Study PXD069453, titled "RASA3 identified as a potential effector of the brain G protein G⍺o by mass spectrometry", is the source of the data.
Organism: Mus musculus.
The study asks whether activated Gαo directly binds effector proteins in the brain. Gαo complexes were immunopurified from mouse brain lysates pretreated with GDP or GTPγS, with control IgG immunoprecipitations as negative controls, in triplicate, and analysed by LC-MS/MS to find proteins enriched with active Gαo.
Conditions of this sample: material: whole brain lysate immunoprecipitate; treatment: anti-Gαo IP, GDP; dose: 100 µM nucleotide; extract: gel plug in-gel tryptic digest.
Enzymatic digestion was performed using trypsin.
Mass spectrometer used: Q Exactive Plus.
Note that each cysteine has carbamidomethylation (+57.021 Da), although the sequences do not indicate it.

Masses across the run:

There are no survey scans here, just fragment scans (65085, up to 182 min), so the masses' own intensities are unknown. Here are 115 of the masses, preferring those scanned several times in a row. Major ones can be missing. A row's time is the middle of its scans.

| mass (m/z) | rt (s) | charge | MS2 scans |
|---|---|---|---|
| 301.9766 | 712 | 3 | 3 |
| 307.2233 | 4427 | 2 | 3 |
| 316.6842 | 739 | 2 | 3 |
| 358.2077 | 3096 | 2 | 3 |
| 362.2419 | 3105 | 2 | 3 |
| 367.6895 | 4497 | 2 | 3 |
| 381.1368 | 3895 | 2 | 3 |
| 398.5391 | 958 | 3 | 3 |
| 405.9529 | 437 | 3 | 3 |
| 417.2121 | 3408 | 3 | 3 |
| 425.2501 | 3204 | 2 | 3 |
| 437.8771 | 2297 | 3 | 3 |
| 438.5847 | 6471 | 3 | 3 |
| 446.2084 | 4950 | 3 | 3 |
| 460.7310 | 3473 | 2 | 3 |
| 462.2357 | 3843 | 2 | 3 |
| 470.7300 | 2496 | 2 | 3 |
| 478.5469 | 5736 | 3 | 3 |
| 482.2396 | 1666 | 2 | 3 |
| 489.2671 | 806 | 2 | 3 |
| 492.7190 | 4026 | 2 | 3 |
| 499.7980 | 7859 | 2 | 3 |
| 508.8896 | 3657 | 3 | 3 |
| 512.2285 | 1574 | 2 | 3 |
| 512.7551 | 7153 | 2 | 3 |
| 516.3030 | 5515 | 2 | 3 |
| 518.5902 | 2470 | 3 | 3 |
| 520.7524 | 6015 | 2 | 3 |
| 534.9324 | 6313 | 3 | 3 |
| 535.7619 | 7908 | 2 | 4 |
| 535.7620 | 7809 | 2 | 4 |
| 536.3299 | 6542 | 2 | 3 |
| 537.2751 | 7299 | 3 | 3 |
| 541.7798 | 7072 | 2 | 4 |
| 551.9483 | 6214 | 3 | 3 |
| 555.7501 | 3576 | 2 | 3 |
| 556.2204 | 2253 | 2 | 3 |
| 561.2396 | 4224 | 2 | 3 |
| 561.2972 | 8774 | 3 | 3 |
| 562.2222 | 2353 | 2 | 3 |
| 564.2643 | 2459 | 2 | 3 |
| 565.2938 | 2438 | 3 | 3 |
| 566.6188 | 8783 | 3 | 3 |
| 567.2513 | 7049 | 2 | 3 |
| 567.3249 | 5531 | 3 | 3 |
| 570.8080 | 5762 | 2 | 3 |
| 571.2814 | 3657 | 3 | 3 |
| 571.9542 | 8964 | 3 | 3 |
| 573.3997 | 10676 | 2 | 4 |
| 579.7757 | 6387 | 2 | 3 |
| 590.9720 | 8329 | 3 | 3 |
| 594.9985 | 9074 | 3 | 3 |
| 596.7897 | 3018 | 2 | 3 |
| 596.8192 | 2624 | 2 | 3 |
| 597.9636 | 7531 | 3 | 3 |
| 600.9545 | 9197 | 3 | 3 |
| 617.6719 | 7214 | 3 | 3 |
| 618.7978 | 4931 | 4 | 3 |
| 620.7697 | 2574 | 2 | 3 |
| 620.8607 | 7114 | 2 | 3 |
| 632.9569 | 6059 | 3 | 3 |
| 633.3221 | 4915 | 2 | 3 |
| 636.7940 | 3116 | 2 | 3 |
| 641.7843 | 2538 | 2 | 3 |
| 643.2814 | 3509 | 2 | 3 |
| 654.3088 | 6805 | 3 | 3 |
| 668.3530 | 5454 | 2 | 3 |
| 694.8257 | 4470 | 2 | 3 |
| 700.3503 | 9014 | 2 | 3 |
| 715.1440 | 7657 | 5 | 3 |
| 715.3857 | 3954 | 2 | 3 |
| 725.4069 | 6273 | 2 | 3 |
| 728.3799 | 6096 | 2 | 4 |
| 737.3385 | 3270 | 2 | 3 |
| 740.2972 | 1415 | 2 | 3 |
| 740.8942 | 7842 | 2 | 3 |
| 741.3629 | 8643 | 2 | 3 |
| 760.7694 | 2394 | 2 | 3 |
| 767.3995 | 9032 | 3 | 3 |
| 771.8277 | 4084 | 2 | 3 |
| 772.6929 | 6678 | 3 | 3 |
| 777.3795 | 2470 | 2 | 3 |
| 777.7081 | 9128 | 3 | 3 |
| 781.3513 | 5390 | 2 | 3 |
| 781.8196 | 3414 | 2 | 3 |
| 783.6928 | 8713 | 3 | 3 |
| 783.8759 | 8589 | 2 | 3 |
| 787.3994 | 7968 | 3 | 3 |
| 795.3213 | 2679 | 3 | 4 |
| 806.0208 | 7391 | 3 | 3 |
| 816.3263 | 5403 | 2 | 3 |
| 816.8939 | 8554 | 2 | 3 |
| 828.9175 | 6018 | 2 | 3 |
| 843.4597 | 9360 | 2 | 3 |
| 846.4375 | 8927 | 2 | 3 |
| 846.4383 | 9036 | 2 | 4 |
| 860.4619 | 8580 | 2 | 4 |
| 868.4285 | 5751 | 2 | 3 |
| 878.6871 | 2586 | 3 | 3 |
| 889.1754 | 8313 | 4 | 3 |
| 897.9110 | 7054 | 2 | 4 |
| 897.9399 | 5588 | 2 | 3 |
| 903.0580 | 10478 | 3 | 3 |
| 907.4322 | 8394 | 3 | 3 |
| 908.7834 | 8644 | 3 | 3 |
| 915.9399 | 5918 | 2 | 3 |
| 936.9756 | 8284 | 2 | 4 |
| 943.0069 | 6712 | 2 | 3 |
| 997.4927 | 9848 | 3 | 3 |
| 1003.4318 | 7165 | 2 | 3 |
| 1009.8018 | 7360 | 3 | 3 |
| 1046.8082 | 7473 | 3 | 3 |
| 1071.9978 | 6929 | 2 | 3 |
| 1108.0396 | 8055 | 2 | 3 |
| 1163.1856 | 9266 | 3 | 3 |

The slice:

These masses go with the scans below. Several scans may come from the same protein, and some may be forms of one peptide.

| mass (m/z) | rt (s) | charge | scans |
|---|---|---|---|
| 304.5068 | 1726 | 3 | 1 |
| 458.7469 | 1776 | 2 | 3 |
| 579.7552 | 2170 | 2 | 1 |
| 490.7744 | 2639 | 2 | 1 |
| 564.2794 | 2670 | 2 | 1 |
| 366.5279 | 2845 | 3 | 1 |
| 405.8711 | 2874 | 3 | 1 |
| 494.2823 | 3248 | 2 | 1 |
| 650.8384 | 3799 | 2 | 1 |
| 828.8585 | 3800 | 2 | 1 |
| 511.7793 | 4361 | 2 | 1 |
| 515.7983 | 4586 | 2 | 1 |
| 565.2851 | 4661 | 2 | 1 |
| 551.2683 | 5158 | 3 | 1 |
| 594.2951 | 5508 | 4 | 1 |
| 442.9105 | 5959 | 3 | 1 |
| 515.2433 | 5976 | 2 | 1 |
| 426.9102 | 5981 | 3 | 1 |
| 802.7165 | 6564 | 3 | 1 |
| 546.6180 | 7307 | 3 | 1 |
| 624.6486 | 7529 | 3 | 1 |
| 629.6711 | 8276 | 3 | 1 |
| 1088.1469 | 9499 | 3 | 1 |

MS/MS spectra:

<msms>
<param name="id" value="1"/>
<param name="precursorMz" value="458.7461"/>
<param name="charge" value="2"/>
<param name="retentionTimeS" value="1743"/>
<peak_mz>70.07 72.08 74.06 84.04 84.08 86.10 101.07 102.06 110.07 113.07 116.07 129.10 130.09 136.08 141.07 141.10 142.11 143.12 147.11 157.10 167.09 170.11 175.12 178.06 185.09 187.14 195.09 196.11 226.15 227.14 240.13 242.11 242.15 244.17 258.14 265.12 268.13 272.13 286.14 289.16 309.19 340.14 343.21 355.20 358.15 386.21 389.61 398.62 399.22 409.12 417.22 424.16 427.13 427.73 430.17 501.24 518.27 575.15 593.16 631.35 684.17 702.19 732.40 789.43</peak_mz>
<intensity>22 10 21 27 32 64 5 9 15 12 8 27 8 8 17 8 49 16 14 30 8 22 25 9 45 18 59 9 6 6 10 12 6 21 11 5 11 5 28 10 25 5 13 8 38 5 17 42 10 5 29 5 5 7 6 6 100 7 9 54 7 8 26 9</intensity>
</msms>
Match: [+26.0157]-TGTLTQNR
Posterior probability: 0.80
Close rivals: none close
Fragment annotation: imm T (74.06); imm Q-NH3 (84.04); imm L/I (86.10); imm Q (101.07); a2 (157.10); y1 (175.12); b2 (185.09); a3 (258.14); b3-H2O (268.13); y2-NH3 (272.13); b3 (286.14); y2 (289.16); y7-H2O(2+) (386.21); y3 (417.22); y4-NH3 (501.24); y4 (518.27); y5 (631.35); y6 (732.40); y7 (789.43)

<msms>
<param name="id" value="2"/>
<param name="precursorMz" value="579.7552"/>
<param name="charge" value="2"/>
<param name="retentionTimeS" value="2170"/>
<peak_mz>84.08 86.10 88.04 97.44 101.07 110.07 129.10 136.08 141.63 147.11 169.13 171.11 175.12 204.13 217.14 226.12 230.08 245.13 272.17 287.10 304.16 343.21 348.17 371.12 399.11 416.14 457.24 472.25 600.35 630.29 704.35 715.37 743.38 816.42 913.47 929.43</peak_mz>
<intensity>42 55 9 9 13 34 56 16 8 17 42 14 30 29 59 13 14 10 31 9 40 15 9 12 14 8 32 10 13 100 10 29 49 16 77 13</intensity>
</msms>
Match: DNGELPNDER
Posterior probability: 0.99
Close rivals: none close
Fragment annotation: imm L/I (86.10); a1 (88.04); y1 (175.12); b2 (230.08); b3 (287.10); y2 (304.16); b4-NH3 (399.11); b4 (416.14); y5 (630.29); y6 (743.38); y8 (929.43)

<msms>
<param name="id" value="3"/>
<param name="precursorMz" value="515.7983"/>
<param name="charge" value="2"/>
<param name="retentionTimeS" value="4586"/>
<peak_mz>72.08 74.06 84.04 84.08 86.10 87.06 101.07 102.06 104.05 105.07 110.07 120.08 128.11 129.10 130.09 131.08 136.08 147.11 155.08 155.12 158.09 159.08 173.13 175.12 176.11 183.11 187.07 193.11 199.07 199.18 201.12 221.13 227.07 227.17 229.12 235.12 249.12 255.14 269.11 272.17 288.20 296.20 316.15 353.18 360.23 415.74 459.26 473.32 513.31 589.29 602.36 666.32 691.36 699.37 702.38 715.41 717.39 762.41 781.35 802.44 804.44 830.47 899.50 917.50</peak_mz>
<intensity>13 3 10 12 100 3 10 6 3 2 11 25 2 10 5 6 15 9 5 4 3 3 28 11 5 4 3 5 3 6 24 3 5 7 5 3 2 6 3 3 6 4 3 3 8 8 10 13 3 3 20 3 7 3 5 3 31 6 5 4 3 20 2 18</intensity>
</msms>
Match: LSLDELGRK
Posterior probability: 0.99
Close rivals: none close
Fragment annotation: imm E-H2O (84.04); imm K-NH3 (84.08); imm L/I (86.10); imm E (102.06); y1-H2O (129.10); y1-NH3 (130.09); y1 (147.11); a2 (173.13); b2-H2O (183.11); b2 (201.12); internal LD (229.12); b3-H2O (296.20); internal SLD (316.15); y3 (360.23); y7(2+) (415.74); y8(2+) (459.26); y4 (473.32); y5 (602.36); y6-H2O (699.37); y6 (717.39); y7 (830.47); y8-H2O (899.50); y8 (917.50)

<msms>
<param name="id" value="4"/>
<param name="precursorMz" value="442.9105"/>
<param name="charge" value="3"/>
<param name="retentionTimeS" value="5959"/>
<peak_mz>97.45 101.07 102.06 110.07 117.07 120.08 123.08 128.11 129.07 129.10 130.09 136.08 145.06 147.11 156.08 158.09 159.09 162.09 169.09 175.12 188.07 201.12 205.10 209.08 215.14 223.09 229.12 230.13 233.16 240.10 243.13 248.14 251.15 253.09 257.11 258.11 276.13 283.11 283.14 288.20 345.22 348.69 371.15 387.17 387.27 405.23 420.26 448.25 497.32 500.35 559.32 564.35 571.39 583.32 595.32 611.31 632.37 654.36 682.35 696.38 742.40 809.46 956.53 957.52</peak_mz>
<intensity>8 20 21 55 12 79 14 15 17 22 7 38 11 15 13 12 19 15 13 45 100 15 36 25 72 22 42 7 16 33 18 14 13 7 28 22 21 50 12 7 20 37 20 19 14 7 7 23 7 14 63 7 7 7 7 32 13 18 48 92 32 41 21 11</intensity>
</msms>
Match: IEQFIHDVGLR
Posterior probability: 0.99
Close rivals: none close
Fragment annotation: imm Q (101.07); imm E (102.06); imm H (110.07); imm F (120.08); y1-NH3 (158.09); y1 (175.12); a2 (215.14); b2 (243.13); y2 (288.20); y3 (345.22); y6(2+) (348.69); y7(2+) (405.23); y5 (559.32); y6 (696.38); y7 (809.46); y8 (956.53)

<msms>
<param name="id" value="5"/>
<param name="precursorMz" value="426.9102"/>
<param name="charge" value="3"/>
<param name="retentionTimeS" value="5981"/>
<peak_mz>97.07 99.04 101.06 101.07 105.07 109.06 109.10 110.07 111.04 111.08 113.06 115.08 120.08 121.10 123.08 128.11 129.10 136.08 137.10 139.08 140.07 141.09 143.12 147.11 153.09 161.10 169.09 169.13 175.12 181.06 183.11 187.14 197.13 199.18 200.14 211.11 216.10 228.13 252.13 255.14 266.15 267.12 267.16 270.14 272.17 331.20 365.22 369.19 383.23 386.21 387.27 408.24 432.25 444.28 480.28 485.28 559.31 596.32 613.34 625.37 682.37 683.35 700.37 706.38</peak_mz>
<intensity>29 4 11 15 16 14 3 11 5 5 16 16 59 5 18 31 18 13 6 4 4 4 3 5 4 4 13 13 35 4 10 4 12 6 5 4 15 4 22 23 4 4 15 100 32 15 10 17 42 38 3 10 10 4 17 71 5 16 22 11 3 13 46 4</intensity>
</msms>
Match: [+42.0106]-LNIPVSQVNPR
Posterior probability: 0.90
Close rivals: none close
Fragment annotation: imm Q (101.07); a1 (128.11); internal PV-CO (169.13); y1 (175.12); internal PV (197.13); internal NI-CO (200.14); internal SQ (216.10); internal NI (228.13); b2-H2O (252.13); y2-NH3 (255.14); b2 (270.14); y2 (272.17); b3-H2O (365.22); y3-NH3 (369.19); b3 (383.23); y3 (386.21); b4 (480.28); y4 (485.28); y5-NH3 (596.32); y5 (613.34); y6-H2O (682.37); y6-NH3 (683.35); y6 (700.37)

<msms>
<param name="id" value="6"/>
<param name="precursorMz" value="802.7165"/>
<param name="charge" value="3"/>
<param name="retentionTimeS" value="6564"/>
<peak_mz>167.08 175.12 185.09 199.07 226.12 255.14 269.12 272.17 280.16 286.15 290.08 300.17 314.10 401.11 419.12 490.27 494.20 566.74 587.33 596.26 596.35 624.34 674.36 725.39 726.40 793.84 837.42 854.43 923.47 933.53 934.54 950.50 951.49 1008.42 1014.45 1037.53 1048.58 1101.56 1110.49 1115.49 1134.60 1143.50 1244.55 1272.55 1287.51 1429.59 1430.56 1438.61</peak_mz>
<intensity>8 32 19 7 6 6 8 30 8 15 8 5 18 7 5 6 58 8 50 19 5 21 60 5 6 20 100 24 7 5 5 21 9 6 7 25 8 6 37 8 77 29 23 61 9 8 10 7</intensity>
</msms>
Match: ERPQLTECEEPSIYSPAFPR
Posterior probability: 0.99
Close rivals: none close
Fragment annotation: internal PS-H2O (167.08); y1 (175.12); internal PS (185.09); internal PQ (226.12); y2-NH3 (255.14); b2-NH3 (269.12); y2 (272.17); b2 (286.15); internal EC (290.08); internal ECE-H2O (401.11); internal ECE (419.12); y4 (490.27); y5 (587.33); a5 (596.35); b5 (624.34); y6 (674.36); b6 (725.39); y7 (837.42); b7 (854.43); y8 (950.50); b8 (1014.45); y9 (1037.53); y10 (1134.60); b9 (1143.50); a10 (1244.55); b10 (1272.55); b12-H2O (1438.61)

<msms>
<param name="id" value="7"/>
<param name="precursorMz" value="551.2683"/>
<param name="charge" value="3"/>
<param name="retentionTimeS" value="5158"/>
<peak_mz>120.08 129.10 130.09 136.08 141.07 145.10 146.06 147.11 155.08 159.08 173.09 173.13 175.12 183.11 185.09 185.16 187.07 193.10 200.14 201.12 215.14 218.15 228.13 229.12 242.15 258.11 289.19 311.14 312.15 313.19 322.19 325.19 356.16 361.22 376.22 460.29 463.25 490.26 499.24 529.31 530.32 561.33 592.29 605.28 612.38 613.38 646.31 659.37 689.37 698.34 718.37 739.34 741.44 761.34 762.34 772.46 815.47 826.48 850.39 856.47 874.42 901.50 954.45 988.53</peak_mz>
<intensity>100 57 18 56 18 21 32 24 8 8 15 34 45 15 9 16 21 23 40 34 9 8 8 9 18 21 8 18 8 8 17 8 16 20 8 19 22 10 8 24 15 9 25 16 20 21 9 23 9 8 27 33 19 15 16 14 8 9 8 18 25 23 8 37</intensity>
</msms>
Match: ADALQAGASQFESSAAK
Posterior probability: 0.99
Close rivals: none close
Fragment annotation: imm F (120.08); y1-H2O (129.10); y1-NH3 (130.09); y3(2+) (145.10); y1 (147.11); a2 (159.08); b2 (187.07); y2-H2O (200.14); y2-NH3 (201.12); y2 (218.15); b3 (258.11); y3 (289.19); internal ALQ (313.19); y4 (376.22); y5 (463.25); b5 (499.24); y6 (592.29); b8 (698.34); y8-NH3 (850.39); y9 (954.45)

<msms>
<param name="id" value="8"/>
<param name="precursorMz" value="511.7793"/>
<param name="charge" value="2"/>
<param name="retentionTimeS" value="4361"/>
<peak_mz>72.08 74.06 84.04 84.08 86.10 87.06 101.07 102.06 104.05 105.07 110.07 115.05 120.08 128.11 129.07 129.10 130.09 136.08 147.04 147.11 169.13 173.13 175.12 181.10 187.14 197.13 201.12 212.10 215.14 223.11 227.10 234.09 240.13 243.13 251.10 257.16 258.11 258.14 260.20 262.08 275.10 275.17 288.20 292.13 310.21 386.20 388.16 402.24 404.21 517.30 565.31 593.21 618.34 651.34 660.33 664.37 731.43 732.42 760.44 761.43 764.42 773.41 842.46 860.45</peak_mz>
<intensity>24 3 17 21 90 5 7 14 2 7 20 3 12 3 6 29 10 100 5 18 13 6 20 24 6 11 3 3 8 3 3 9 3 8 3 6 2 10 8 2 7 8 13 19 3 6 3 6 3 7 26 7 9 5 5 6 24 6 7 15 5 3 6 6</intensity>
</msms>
Match: YQLTLEQK
Posterior probability: 0.99
Close rivals: none close
Fragment annotation: imm T (74.06); imm E-H2O (84.04); imm K-NH3 (84.08); imm L/I (86.10); imm Q (101.07); imm E (102.06); y1-H2O (129.10); y1-NH3 (130.09); imm Y (136.08); y1 (147.11); internal LT-CO (187.14); internal LT-H2O (197.13); internal LT (215.14); internal LE (243.13); y2-H2O (257.16); internal EQ (258.11); y2-NH3 (258.14); b2-NH3 (275.10); y2 (275.17); b2 (292.13); y3-H2O (386.20); y3 (404.21); y4 (517.30); y5 (618.34); y6 (731.43); y7-NH3 (842.46)

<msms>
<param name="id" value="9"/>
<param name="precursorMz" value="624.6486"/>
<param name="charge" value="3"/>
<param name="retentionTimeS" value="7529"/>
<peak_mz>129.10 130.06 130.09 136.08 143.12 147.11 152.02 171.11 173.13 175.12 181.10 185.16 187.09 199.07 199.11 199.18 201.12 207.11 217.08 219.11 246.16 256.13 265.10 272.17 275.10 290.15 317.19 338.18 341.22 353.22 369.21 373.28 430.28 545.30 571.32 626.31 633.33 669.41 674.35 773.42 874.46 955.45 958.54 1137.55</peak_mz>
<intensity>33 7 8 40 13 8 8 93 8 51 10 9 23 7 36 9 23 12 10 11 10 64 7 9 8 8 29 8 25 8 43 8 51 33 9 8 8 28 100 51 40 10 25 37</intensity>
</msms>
Match: [+42.0106]-GVGIISEGNETVEDIAAR
Posterior probability: 0.85
Close rivals: none close
Fragment annotation: a2 (171.11); internal IS-CO (173.13); y1 (175.12); b2-H2O (181.10); internal SE-H2O (199.07); b2 (199.11); internal IS (201.12); internal SE (217.08); y2 (246.16); b3 (256.13); y3 (317.19); a4 (341.22); b4 (369.21); y4 (430.28); y5 (545.30); y6 (674.35); y7 (773.42); y8 (874.46)

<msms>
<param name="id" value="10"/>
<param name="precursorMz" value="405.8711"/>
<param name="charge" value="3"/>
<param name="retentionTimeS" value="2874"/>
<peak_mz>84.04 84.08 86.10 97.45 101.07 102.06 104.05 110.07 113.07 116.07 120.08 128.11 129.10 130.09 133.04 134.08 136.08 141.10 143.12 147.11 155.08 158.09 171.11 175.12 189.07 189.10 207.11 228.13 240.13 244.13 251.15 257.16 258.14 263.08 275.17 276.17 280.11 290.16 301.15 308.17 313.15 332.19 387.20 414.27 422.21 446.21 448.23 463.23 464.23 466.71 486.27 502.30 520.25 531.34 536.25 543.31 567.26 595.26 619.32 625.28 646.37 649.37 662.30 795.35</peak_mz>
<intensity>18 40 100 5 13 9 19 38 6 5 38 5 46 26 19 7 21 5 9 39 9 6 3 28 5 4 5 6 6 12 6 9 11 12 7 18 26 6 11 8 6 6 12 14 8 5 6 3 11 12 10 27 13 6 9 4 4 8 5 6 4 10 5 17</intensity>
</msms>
Match: LGIHCVTCQK
Posterior probability: 0.99
Close rivals: none close
Fragment annotation: imm Q-NH3 (84.04); imm K-NH3 (84.08); imm L/I (86.10); imm Q (101.07); imm H (110.07); y1-H2O (129.10); y1-NH3 (130.09); imm C(cam) (133.04); a2 (143.12); y1 (147.11); b2 (171.11); y2-H2O (257.16); y2-NH3 (258.14); y2 (275.17); internal GIH (308.17); y7(2+) (466.71); y4 (536.25); y6 (795.35)

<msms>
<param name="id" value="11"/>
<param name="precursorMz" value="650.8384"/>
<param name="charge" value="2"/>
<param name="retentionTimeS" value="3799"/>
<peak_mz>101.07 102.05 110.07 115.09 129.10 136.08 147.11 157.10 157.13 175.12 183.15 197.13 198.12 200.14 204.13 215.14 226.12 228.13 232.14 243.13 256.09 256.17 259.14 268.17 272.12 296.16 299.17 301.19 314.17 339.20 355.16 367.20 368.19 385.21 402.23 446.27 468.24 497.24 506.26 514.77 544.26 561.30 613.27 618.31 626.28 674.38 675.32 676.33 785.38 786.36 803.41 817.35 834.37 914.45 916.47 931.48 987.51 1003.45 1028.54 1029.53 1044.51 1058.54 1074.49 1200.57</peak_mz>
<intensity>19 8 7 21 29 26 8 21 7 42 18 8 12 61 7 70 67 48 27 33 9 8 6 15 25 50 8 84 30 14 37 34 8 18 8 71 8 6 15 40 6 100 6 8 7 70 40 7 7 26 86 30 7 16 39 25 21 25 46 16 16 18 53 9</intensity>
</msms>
Match: ELAALQGSETPGK
Posterior probability: 0.99
Close rivals: none close
Fragment annotation: imm Q (101.07); a1 (102.05); y1-H2O (129.10); y1 (147.11); y2 (204.13); a2 (215.14); b2 (243.13); internal LAA (256.17); b3-H2O (296.16); internal LQG (299.17); y3 (301.19); b3 (314.17); b4-H2O (367.20); b4 (385.21); y4 (402.23); y6 (618.31); y8-H2O (785.38); y8-NH3 (786.36); y9 (916.47); y10 (987.51); y11 (1058.54)

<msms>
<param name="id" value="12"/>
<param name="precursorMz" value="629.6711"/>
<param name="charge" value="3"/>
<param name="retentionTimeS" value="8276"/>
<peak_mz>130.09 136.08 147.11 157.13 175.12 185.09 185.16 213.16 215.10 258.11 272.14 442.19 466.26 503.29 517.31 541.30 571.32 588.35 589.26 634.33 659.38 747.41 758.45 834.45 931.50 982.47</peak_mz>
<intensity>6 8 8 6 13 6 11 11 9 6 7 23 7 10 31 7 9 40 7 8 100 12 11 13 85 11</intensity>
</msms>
Match: VLAEQPSAADFVAATLQR
Posterior probability: 0.90
Close rivals: none close
Fragment annotation: y1 (175.12); internal PS (185.09); a2 (185.16); b2 (213.16); internal EQ (258.11); internal EQPS (442.19); y4 (517.31); b5 (541.30); y5-NH3 (571.32); y5 (588.35); internal PSAADF (589.26); y6 (659.38); y7 (758.45); b10 (982.47)

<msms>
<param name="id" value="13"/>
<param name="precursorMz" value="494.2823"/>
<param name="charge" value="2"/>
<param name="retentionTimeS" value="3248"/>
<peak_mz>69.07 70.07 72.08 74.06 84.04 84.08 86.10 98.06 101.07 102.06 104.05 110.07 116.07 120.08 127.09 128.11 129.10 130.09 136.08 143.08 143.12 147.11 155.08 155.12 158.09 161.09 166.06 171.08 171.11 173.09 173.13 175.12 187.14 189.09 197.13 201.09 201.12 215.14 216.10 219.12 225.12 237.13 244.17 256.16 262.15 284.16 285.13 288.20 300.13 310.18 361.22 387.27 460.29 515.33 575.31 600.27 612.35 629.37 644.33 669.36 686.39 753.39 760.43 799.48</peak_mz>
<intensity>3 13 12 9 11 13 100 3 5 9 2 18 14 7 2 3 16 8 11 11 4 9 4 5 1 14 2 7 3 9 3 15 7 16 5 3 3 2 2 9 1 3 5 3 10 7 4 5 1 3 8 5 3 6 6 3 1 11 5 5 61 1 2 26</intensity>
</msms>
Match: STIGNQVIR
Posterior probability: 0.99
Close rivals: none close
Fragment annotation: imm V (72.08); imm T (74.06); imm Q-NH3 (84.04); imm L/I (86.10); imm Q (101.07); internal IG-CO (143.12); y1-NH3 (158.09); a2 (161.09); b2-H2O (171.08); internal IG (171.11); y1 (175.12); internal TI-CO (187.14); b2 (189.09); internal TI-H2O (197.13); internal TI (215.14); b3-H2O (284.16); y2 (288.20); internal GNQ (300.13); y3 (387.27); y4 (515.33); y5-NH3 (612.35); y5 (629.37); y6-NH3 (669.36); y6 (686.39); y7 (799.48)

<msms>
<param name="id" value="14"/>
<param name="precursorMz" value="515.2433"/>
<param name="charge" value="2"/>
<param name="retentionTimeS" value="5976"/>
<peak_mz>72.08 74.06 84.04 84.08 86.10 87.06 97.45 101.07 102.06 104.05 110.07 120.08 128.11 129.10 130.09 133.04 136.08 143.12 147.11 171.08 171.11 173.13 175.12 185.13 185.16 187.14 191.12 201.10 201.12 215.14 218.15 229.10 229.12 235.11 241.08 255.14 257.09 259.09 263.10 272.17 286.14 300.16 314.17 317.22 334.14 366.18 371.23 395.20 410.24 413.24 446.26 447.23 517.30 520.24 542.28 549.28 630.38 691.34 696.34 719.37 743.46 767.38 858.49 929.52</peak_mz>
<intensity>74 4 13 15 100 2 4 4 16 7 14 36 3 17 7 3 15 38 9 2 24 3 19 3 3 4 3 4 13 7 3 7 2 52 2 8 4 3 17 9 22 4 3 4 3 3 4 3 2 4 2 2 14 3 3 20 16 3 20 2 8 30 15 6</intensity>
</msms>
Match: DFAFYNPR
Posterior probability: 0.98
Close rivals: none close
Fragment annotation: imm N (87.06); imm F (120.08); imm Y (136.08); y1 (175.12); a2 (235.11); y2-NH3 (255.14); b2 (263.10); y2 (272.17); b3 (334.14); y4 (549.28); y5 (696.34); y6 (767.38)

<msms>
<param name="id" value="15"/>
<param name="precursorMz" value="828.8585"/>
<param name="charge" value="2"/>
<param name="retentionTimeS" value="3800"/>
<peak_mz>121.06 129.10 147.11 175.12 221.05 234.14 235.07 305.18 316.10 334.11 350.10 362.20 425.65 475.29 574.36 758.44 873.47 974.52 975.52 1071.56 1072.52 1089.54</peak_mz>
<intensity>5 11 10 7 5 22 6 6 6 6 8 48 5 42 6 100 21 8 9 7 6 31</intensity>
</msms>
Match: M[+15.9949]SDSMDTDPSVLGASK
Posterior probability: 0.65
Close rivals: MSDSM[+15.9949]DTDPSVLGASK 0.35
Fragment annotation, assuming the first: y1-H2O (129.10); y1 (147.11); y2 (234.14); b2 (235.07); y3 (305.18); internal DSM-H2O (316.10); internal DSM (334.11); b3 (350.10); y4 (362.20); y5 (475.29); y6 (574.36); y8 (758.44); y9 (873.47); y10 (974.52); y10 13C (975.52); y11-NH3 (1072.52); y11 (1089.54)

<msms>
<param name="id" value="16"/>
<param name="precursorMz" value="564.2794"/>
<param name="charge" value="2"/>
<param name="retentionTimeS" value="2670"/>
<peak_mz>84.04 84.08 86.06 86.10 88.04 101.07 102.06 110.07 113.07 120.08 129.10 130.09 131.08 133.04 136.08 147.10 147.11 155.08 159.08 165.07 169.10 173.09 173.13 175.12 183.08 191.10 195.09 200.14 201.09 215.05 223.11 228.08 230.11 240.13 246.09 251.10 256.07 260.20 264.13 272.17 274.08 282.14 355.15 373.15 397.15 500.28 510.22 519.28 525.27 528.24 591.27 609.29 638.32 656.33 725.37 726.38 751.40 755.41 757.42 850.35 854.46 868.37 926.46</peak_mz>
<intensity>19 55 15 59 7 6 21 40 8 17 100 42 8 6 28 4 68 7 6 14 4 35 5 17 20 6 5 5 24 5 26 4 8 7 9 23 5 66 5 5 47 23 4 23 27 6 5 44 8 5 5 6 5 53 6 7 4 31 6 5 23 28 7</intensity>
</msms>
Match: [+42.0106]-ACVVHGSDLK
Posterior probability: 0.90
Close rivals: none close
Fragment annotation: imm K-NH3 (84.08); a1 (86.06); imm L/I (86.10); imm D (88.04); imm H (110.07); y1-H2O (129.10); y1-NH3 (130.09); imm C(cam) (133.04); y1 (147.11); internal HG (195.09); a2 (246.09); b2-H2O (256.07); y2 (260.20); b2 (274.08); b3-H2O (355.15); b3 (373.15); internal HGSD (397.15); y5 (519.28); b5-H2O (591.27); b5 (609.29); y6-H2O (638.32); y6 (656.33); y7 (755.41); b8-H2O (850.35); y8 (854.46); b8 (868.37)

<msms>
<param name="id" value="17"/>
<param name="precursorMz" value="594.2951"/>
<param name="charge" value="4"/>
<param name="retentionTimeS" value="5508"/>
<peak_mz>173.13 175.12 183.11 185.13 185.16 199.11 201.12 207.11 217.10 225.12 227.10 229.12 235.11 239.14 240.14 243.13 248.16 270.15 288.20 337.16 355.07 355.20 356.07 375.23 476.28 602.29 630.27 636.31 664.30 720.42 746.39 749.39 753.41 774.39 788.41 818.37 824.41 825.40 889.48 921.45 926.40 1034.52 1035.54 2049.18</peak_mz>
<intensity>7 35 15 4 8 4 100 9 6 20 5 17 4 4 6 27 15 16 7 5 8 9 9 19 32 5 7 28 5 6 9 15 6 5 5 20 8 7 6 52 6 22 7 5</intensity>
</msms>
Match: DLQGGEKEEPEKLGDICTSLR
Posterior probability: 0.90
Close rivals: none close
Fragment annotation: y1 (175.12); internal EP-CO (199.11); a2 (201.12); internal EP (227.10); b2 (229.12); y2 (288.20); internal PEK (355.20); y3 (375.23); y4 (476.28); y5 (636.31); y6 (749.39); y8 (921.45); y9 (1034.52)

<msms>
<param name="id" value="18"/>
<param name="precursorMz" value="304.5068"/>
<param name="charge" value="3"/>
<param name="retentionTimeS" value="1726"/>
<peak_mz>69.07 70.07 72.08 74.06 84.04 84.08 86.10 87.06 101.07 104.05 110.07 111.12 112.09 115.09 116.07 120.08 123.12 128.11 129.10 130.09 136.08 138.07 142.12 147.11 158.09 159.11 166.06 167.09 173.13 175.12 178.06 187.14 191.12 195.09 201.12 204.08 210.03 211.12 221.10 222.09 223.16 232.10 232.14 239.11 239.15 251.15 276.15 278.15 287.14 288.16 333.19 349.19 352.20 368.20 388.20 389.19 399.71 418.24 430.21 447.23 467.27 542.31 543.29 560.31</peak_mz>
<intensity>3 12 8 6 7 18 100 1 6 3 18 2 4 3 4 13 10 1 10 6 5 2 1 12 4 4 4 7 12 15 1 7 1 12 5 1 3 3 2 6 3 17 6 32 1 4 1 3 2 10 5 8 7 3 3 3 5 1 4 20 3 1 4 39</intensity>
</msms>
Match: LTHINTGR
Posterior probability: 0.99
Close rivals: none close
Fragment annotation: imm T (74.06); imm L/I (86.10); imm N (87.06); imm H (110.07); imm R-NH3 (112.09); y1-NH3 (158.09); y1 (175.12); a2 (187.14); internal TH-CO (211.12); internal TH-H2O (221.10); internal HI-CO (223.16); y2 (232.14); internal TH (239.11); internal HI (251.15); y3 (333.19); y6(2+) (349.19); b3 (352.20); y7(2+) (399.71); y4-NH3 (430.21); y4 (447.23); y5-H2O (542.31); y5-NH3 (543.29); y5 (560.31)

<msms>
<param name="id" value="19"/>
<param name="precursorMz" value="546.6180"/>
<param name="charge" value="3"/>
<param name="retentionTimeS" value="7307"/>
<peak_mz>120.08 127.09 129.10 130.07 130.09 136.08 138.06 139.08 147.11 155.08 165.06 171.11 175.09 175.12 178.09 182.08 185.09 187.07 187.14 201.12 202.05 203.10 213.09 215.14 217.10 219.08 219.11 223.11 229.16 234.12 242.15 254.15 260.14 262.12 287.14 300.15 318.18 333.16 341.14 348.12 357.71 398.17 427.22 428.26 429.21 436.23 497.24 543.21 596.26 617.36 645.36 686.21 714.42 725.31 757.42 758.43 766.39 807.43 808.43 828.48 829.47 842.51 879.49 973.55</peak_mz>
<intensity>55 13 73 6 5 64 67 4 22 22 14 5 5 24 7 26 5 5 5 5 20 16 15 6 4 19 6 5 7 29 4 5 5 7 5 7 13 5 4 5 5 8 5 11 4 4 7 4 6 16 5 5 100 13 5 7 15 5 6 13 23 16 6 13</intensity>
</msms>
Match: AM[+15.9949]EGIFMKPSELLR
Posterior probability: 0.99
Close rivals: none close
Fragment annotation: imm F (120.08); b2-CH4SO (155.08); y1 (175.12); b2 (219.08); internal EGI (300.15); internal GIF (318.18); b4-CH4SO (341.14); b3 (348.12); y6(2+) (357.71); internal PSEL (427.22); y5 (617.36); y6 (714.42); y7 (842.51); y8 (973.55)

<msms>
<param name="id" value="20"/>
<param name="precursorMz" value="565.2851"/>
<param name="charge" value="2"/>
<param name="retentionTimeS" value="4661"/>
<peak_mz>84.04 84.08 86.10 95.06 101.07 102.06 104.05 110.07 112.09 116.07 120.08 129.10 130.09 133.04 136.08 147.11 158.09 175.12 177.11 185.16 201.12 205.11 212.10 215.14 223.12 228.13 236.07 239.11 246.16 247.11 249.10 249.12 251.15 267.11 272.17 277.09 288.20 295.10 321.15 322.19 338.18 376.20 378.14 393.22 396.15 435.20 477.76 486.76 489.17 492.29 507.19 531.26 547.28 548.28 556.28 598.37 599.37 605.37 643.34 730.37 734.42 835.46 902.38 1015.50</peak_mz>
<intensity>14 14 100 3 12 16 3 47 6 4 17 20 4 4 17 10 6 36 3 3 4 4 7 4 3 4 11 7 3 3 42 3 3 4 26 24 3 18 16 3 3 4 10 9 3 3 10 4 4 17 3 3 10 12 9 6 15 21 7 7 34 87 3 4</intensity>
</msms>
Match: [+42.0106]-DHTEIVFAR
Posterior probability: 0.85
Close rivals: none close
Fragment annotation: imm E-H2O (84.04); imm L/I (86.10); imm E (102.06); imm H (110.07); imm R-NH3 (112.09); imm F (120.08); y1-NH3 (158.09); y1 (175.12); internal HT (239.11); y2 (246.16); a2 (267.11); b2-H2O (277.09); b2 (295.10); y3-NH3 (376.20); b3-H2O (378.14); y3 (393.22); b3 (396.15); y8-H2O(2+) (477.76); y8(2+) (486.76); y4 (492.29); b4-H2O (507.19); p-H2O(2+) (556.28); y5 (605.37); y6 (734.42); y7 (835.46)

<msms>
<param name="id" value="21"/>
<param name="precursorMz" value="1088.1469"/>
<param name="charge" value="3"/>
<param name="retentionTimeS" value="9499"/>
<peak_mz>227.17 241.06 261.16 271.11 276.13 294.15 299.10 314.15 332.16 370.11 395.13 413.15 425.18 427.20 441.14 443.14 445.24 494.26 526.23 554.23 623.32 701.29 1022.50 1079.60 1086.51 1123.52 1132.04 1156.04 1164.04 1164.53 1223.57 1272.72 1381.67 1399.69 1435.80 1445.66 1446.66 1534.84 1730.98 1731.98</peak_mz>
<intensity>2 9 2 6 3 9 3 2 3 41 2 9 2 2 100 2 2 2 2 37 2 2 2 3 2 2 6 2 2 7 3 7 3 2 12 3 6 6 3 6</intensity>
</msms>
Match: not identified

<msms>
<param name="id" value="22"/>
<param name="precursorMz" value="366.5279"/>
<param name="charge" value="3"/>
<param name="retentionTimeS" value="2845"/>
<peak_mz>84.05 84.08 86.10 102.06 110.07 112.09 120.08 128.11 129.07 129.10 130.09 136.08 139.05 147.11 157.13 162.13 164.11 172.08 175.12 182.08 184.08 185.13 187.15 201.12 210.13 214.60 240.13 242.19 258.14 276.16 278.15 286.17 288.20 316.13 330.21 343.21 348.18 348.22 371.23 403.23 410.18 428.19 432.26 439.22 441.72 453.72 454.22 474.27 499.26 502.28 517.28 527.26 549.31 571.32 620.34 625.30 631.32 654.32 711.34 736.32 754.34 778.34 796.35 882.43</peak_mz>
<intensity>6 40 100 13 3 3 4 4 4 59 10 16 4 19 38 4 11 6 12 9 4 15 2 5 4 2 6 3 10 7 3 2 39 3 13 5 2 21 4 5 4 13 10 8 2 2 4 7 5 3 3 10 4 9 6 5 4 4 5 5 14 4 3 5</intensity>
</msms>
Match: [+42.0106]-GGDRVPADLR
Posterior probability: 0.60
Close rivals: [+42.0106]-GGDRVPADIR 0.20
Fragment annotation, assuming the first: imm L/I (86.10); imm R-NH3 (112.09); a2 (129.07); b2-H2O (139.05); y1 (175.12); b4(2+) (214.60); y5(2+) (286.17); y2 (288.20); b7(2+) (348.18); y3 (403.23); b4-H2O (410.18); b4 (428.19); b9-NH3(2+) (453.72); y4 (474.27); a5 (499.26); b5 (527.26); y5 (571.32)

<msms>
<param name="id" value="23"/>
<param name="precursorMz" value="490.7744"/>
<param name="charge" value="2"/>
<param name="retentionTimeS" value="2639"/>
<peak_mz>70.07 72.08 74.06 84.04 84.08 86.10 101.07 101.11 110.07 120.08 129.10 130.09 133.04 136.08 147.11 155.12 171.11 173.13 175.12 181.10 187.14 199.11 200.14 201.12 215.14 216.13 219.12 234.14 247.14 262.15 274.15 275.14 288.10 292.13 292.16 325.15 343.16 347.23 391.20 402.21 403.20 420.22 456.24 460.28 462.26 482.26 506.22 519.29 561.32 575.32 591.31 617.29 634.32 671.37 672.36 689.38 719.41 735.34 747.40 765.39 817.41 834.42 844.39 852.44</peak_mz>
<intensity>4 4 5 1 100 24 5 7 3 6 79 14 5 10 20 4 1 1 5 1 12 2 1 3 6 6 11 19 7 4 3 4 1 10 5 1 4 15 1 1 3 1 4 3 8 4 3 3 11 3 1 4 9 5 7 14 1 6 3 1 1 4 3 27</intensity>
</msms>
Match: KYQVDLSK
Posterior probability: 0.99
Close rivals: none close
Fragment annotation: imm V (72.08); imm Q-NH3 (84.04); imm K-NH3 (84.08); imm L/I (86.10); imm Q (101.07); a1 (101.11); y1-H2O (129.10); y1-NH3 (130.09); imm Y (136.08); y1 (147.11); internal LS-CO (173.13); internal LS (201.12); y2-H2O (216.13); y2 (234.14); b2-H2O (274.15); b2-NH3 (275.14); internal YQ (292.13); b2 (292.16); internal QVD (343.16); y3 (347.23); internal YQV (391.20); b3-H2O (402.21); b3-NH3 (403.20); b3 (420.22); internal QVDL (456.24); y4 (462.26); p-NH3(2+) (482.26); internal YQVD (506.22); b4 (519.29); y5 (561.32); b5-NH3 (617.29); b5 (634.32); y6-H2O (671.37); y6-NH3 (672.36); y6 (689.38); a6 (719.41); b6 (747.40); b7-NH3 (817.41); b7 (834.42); y7 (852.44)

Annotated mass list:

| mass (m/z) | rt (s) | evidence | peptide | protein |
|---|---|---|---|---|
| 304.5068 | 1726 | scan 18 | LTHINTGR | Sdf2 |
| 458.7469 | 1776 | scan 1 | [+26.0157]-TGTLTQNR (uncertain) | Atp1a2 (or a close relative), if the peptide is right |
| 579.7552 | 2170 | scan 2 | DNGELPNDER | Nrcam |
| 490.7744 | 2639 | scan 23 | KYQVDLSK | Atp1a2 |
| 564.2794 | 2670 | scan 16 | [+42.0106]-ACVVHGSDLK | Atp1a2 (or a close relative) |
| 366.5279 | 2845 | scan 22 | [+42.0106]-GGDRVPADLR (uncertain) | Atp1a2 (or a close relative), if the peptide is right |
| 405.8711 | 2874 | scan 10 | LGIHCVTCQK | Brsk2 |
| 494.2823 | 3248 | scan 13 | STIGNQVIR | Dnm3 |
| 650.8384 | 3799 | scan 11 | ELAALQGSETPGK | Chrm1 |
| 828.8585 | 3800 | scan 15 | M[+15.9949]SDSMDTDPSVLGASK (site uncertain) | Rab3b |
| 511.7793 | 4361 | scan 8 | YQLTLEQK | Rundc3b |
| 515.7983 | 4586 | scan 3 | LSLDELGRK | Atp1a2 |
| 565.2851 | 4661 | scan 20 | [+42.0106]-DHTEIVFAR | Atp1a2 |
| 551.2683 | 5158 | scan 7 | ADALQAGASQFESSAAK | Vamp1 |
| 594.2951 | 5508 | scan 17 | DLQGGEKEEPEKLGDICTSLR | Syt2 |
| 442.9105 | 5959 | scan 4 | IEQFIHDVGLR | Pitpnm1 |
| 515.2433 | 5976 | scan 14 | DFAFYNPR | Arhgap32 |
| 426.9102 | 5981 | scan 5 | [+42.0106]-LNIPVSQVNPR | Atp1a2 (or a close relative) |
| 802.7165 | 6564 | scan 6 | ERPQLTECEEPSIYSPAFPR | Pitpnm1 |
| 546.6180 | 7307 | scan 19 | AM[+15.9949]EGIFMKPSELLR | Sdf2 |
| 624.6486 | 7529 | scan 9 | [+42.0106]-GVGIISEGNETVEDIAAR | Atp1a2 (or a close relative) |
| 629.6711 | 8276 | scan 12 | VLAEQPSAADFVAATLQR | Arhgap32 |
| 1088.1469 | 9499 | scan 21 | unlabelled | - |

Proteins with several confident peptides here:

- Scans 3, 5, 9, 16, 20 and 23: 6 peptides of Sodium/potassium-transporting ATPase subunit alpha-2 (Atp1a2, Q6PIE5). These scans cover residues 44-59, 627-655, 659-668 and 681-689 of its 1020 residues. 3 of the peptides could also come from a close relative. Scans 1 and 22 may belong here too.
- Scans 4 and 6: 2 peptides of Membrane-associated phosphatidylinositol transfer protein 1 (Pitpnm1, O35954). These scans cover residues 206-216 and 881-900 of its 1243 residues.
- Scans 12 and 14: 2 peptides of Rho GTPase-activating protein 32 (Arhgap32, Q811P8). These scans cover residues 1285-1302 and 1691-1698 of its 2089 residues.
- Scans 18 and 19: 2 peptides of Stromal cell-derived factor 2 (Sdf2, Q9DCT5). These scans cover residues 94-101 and 190-203 of its 211 residues.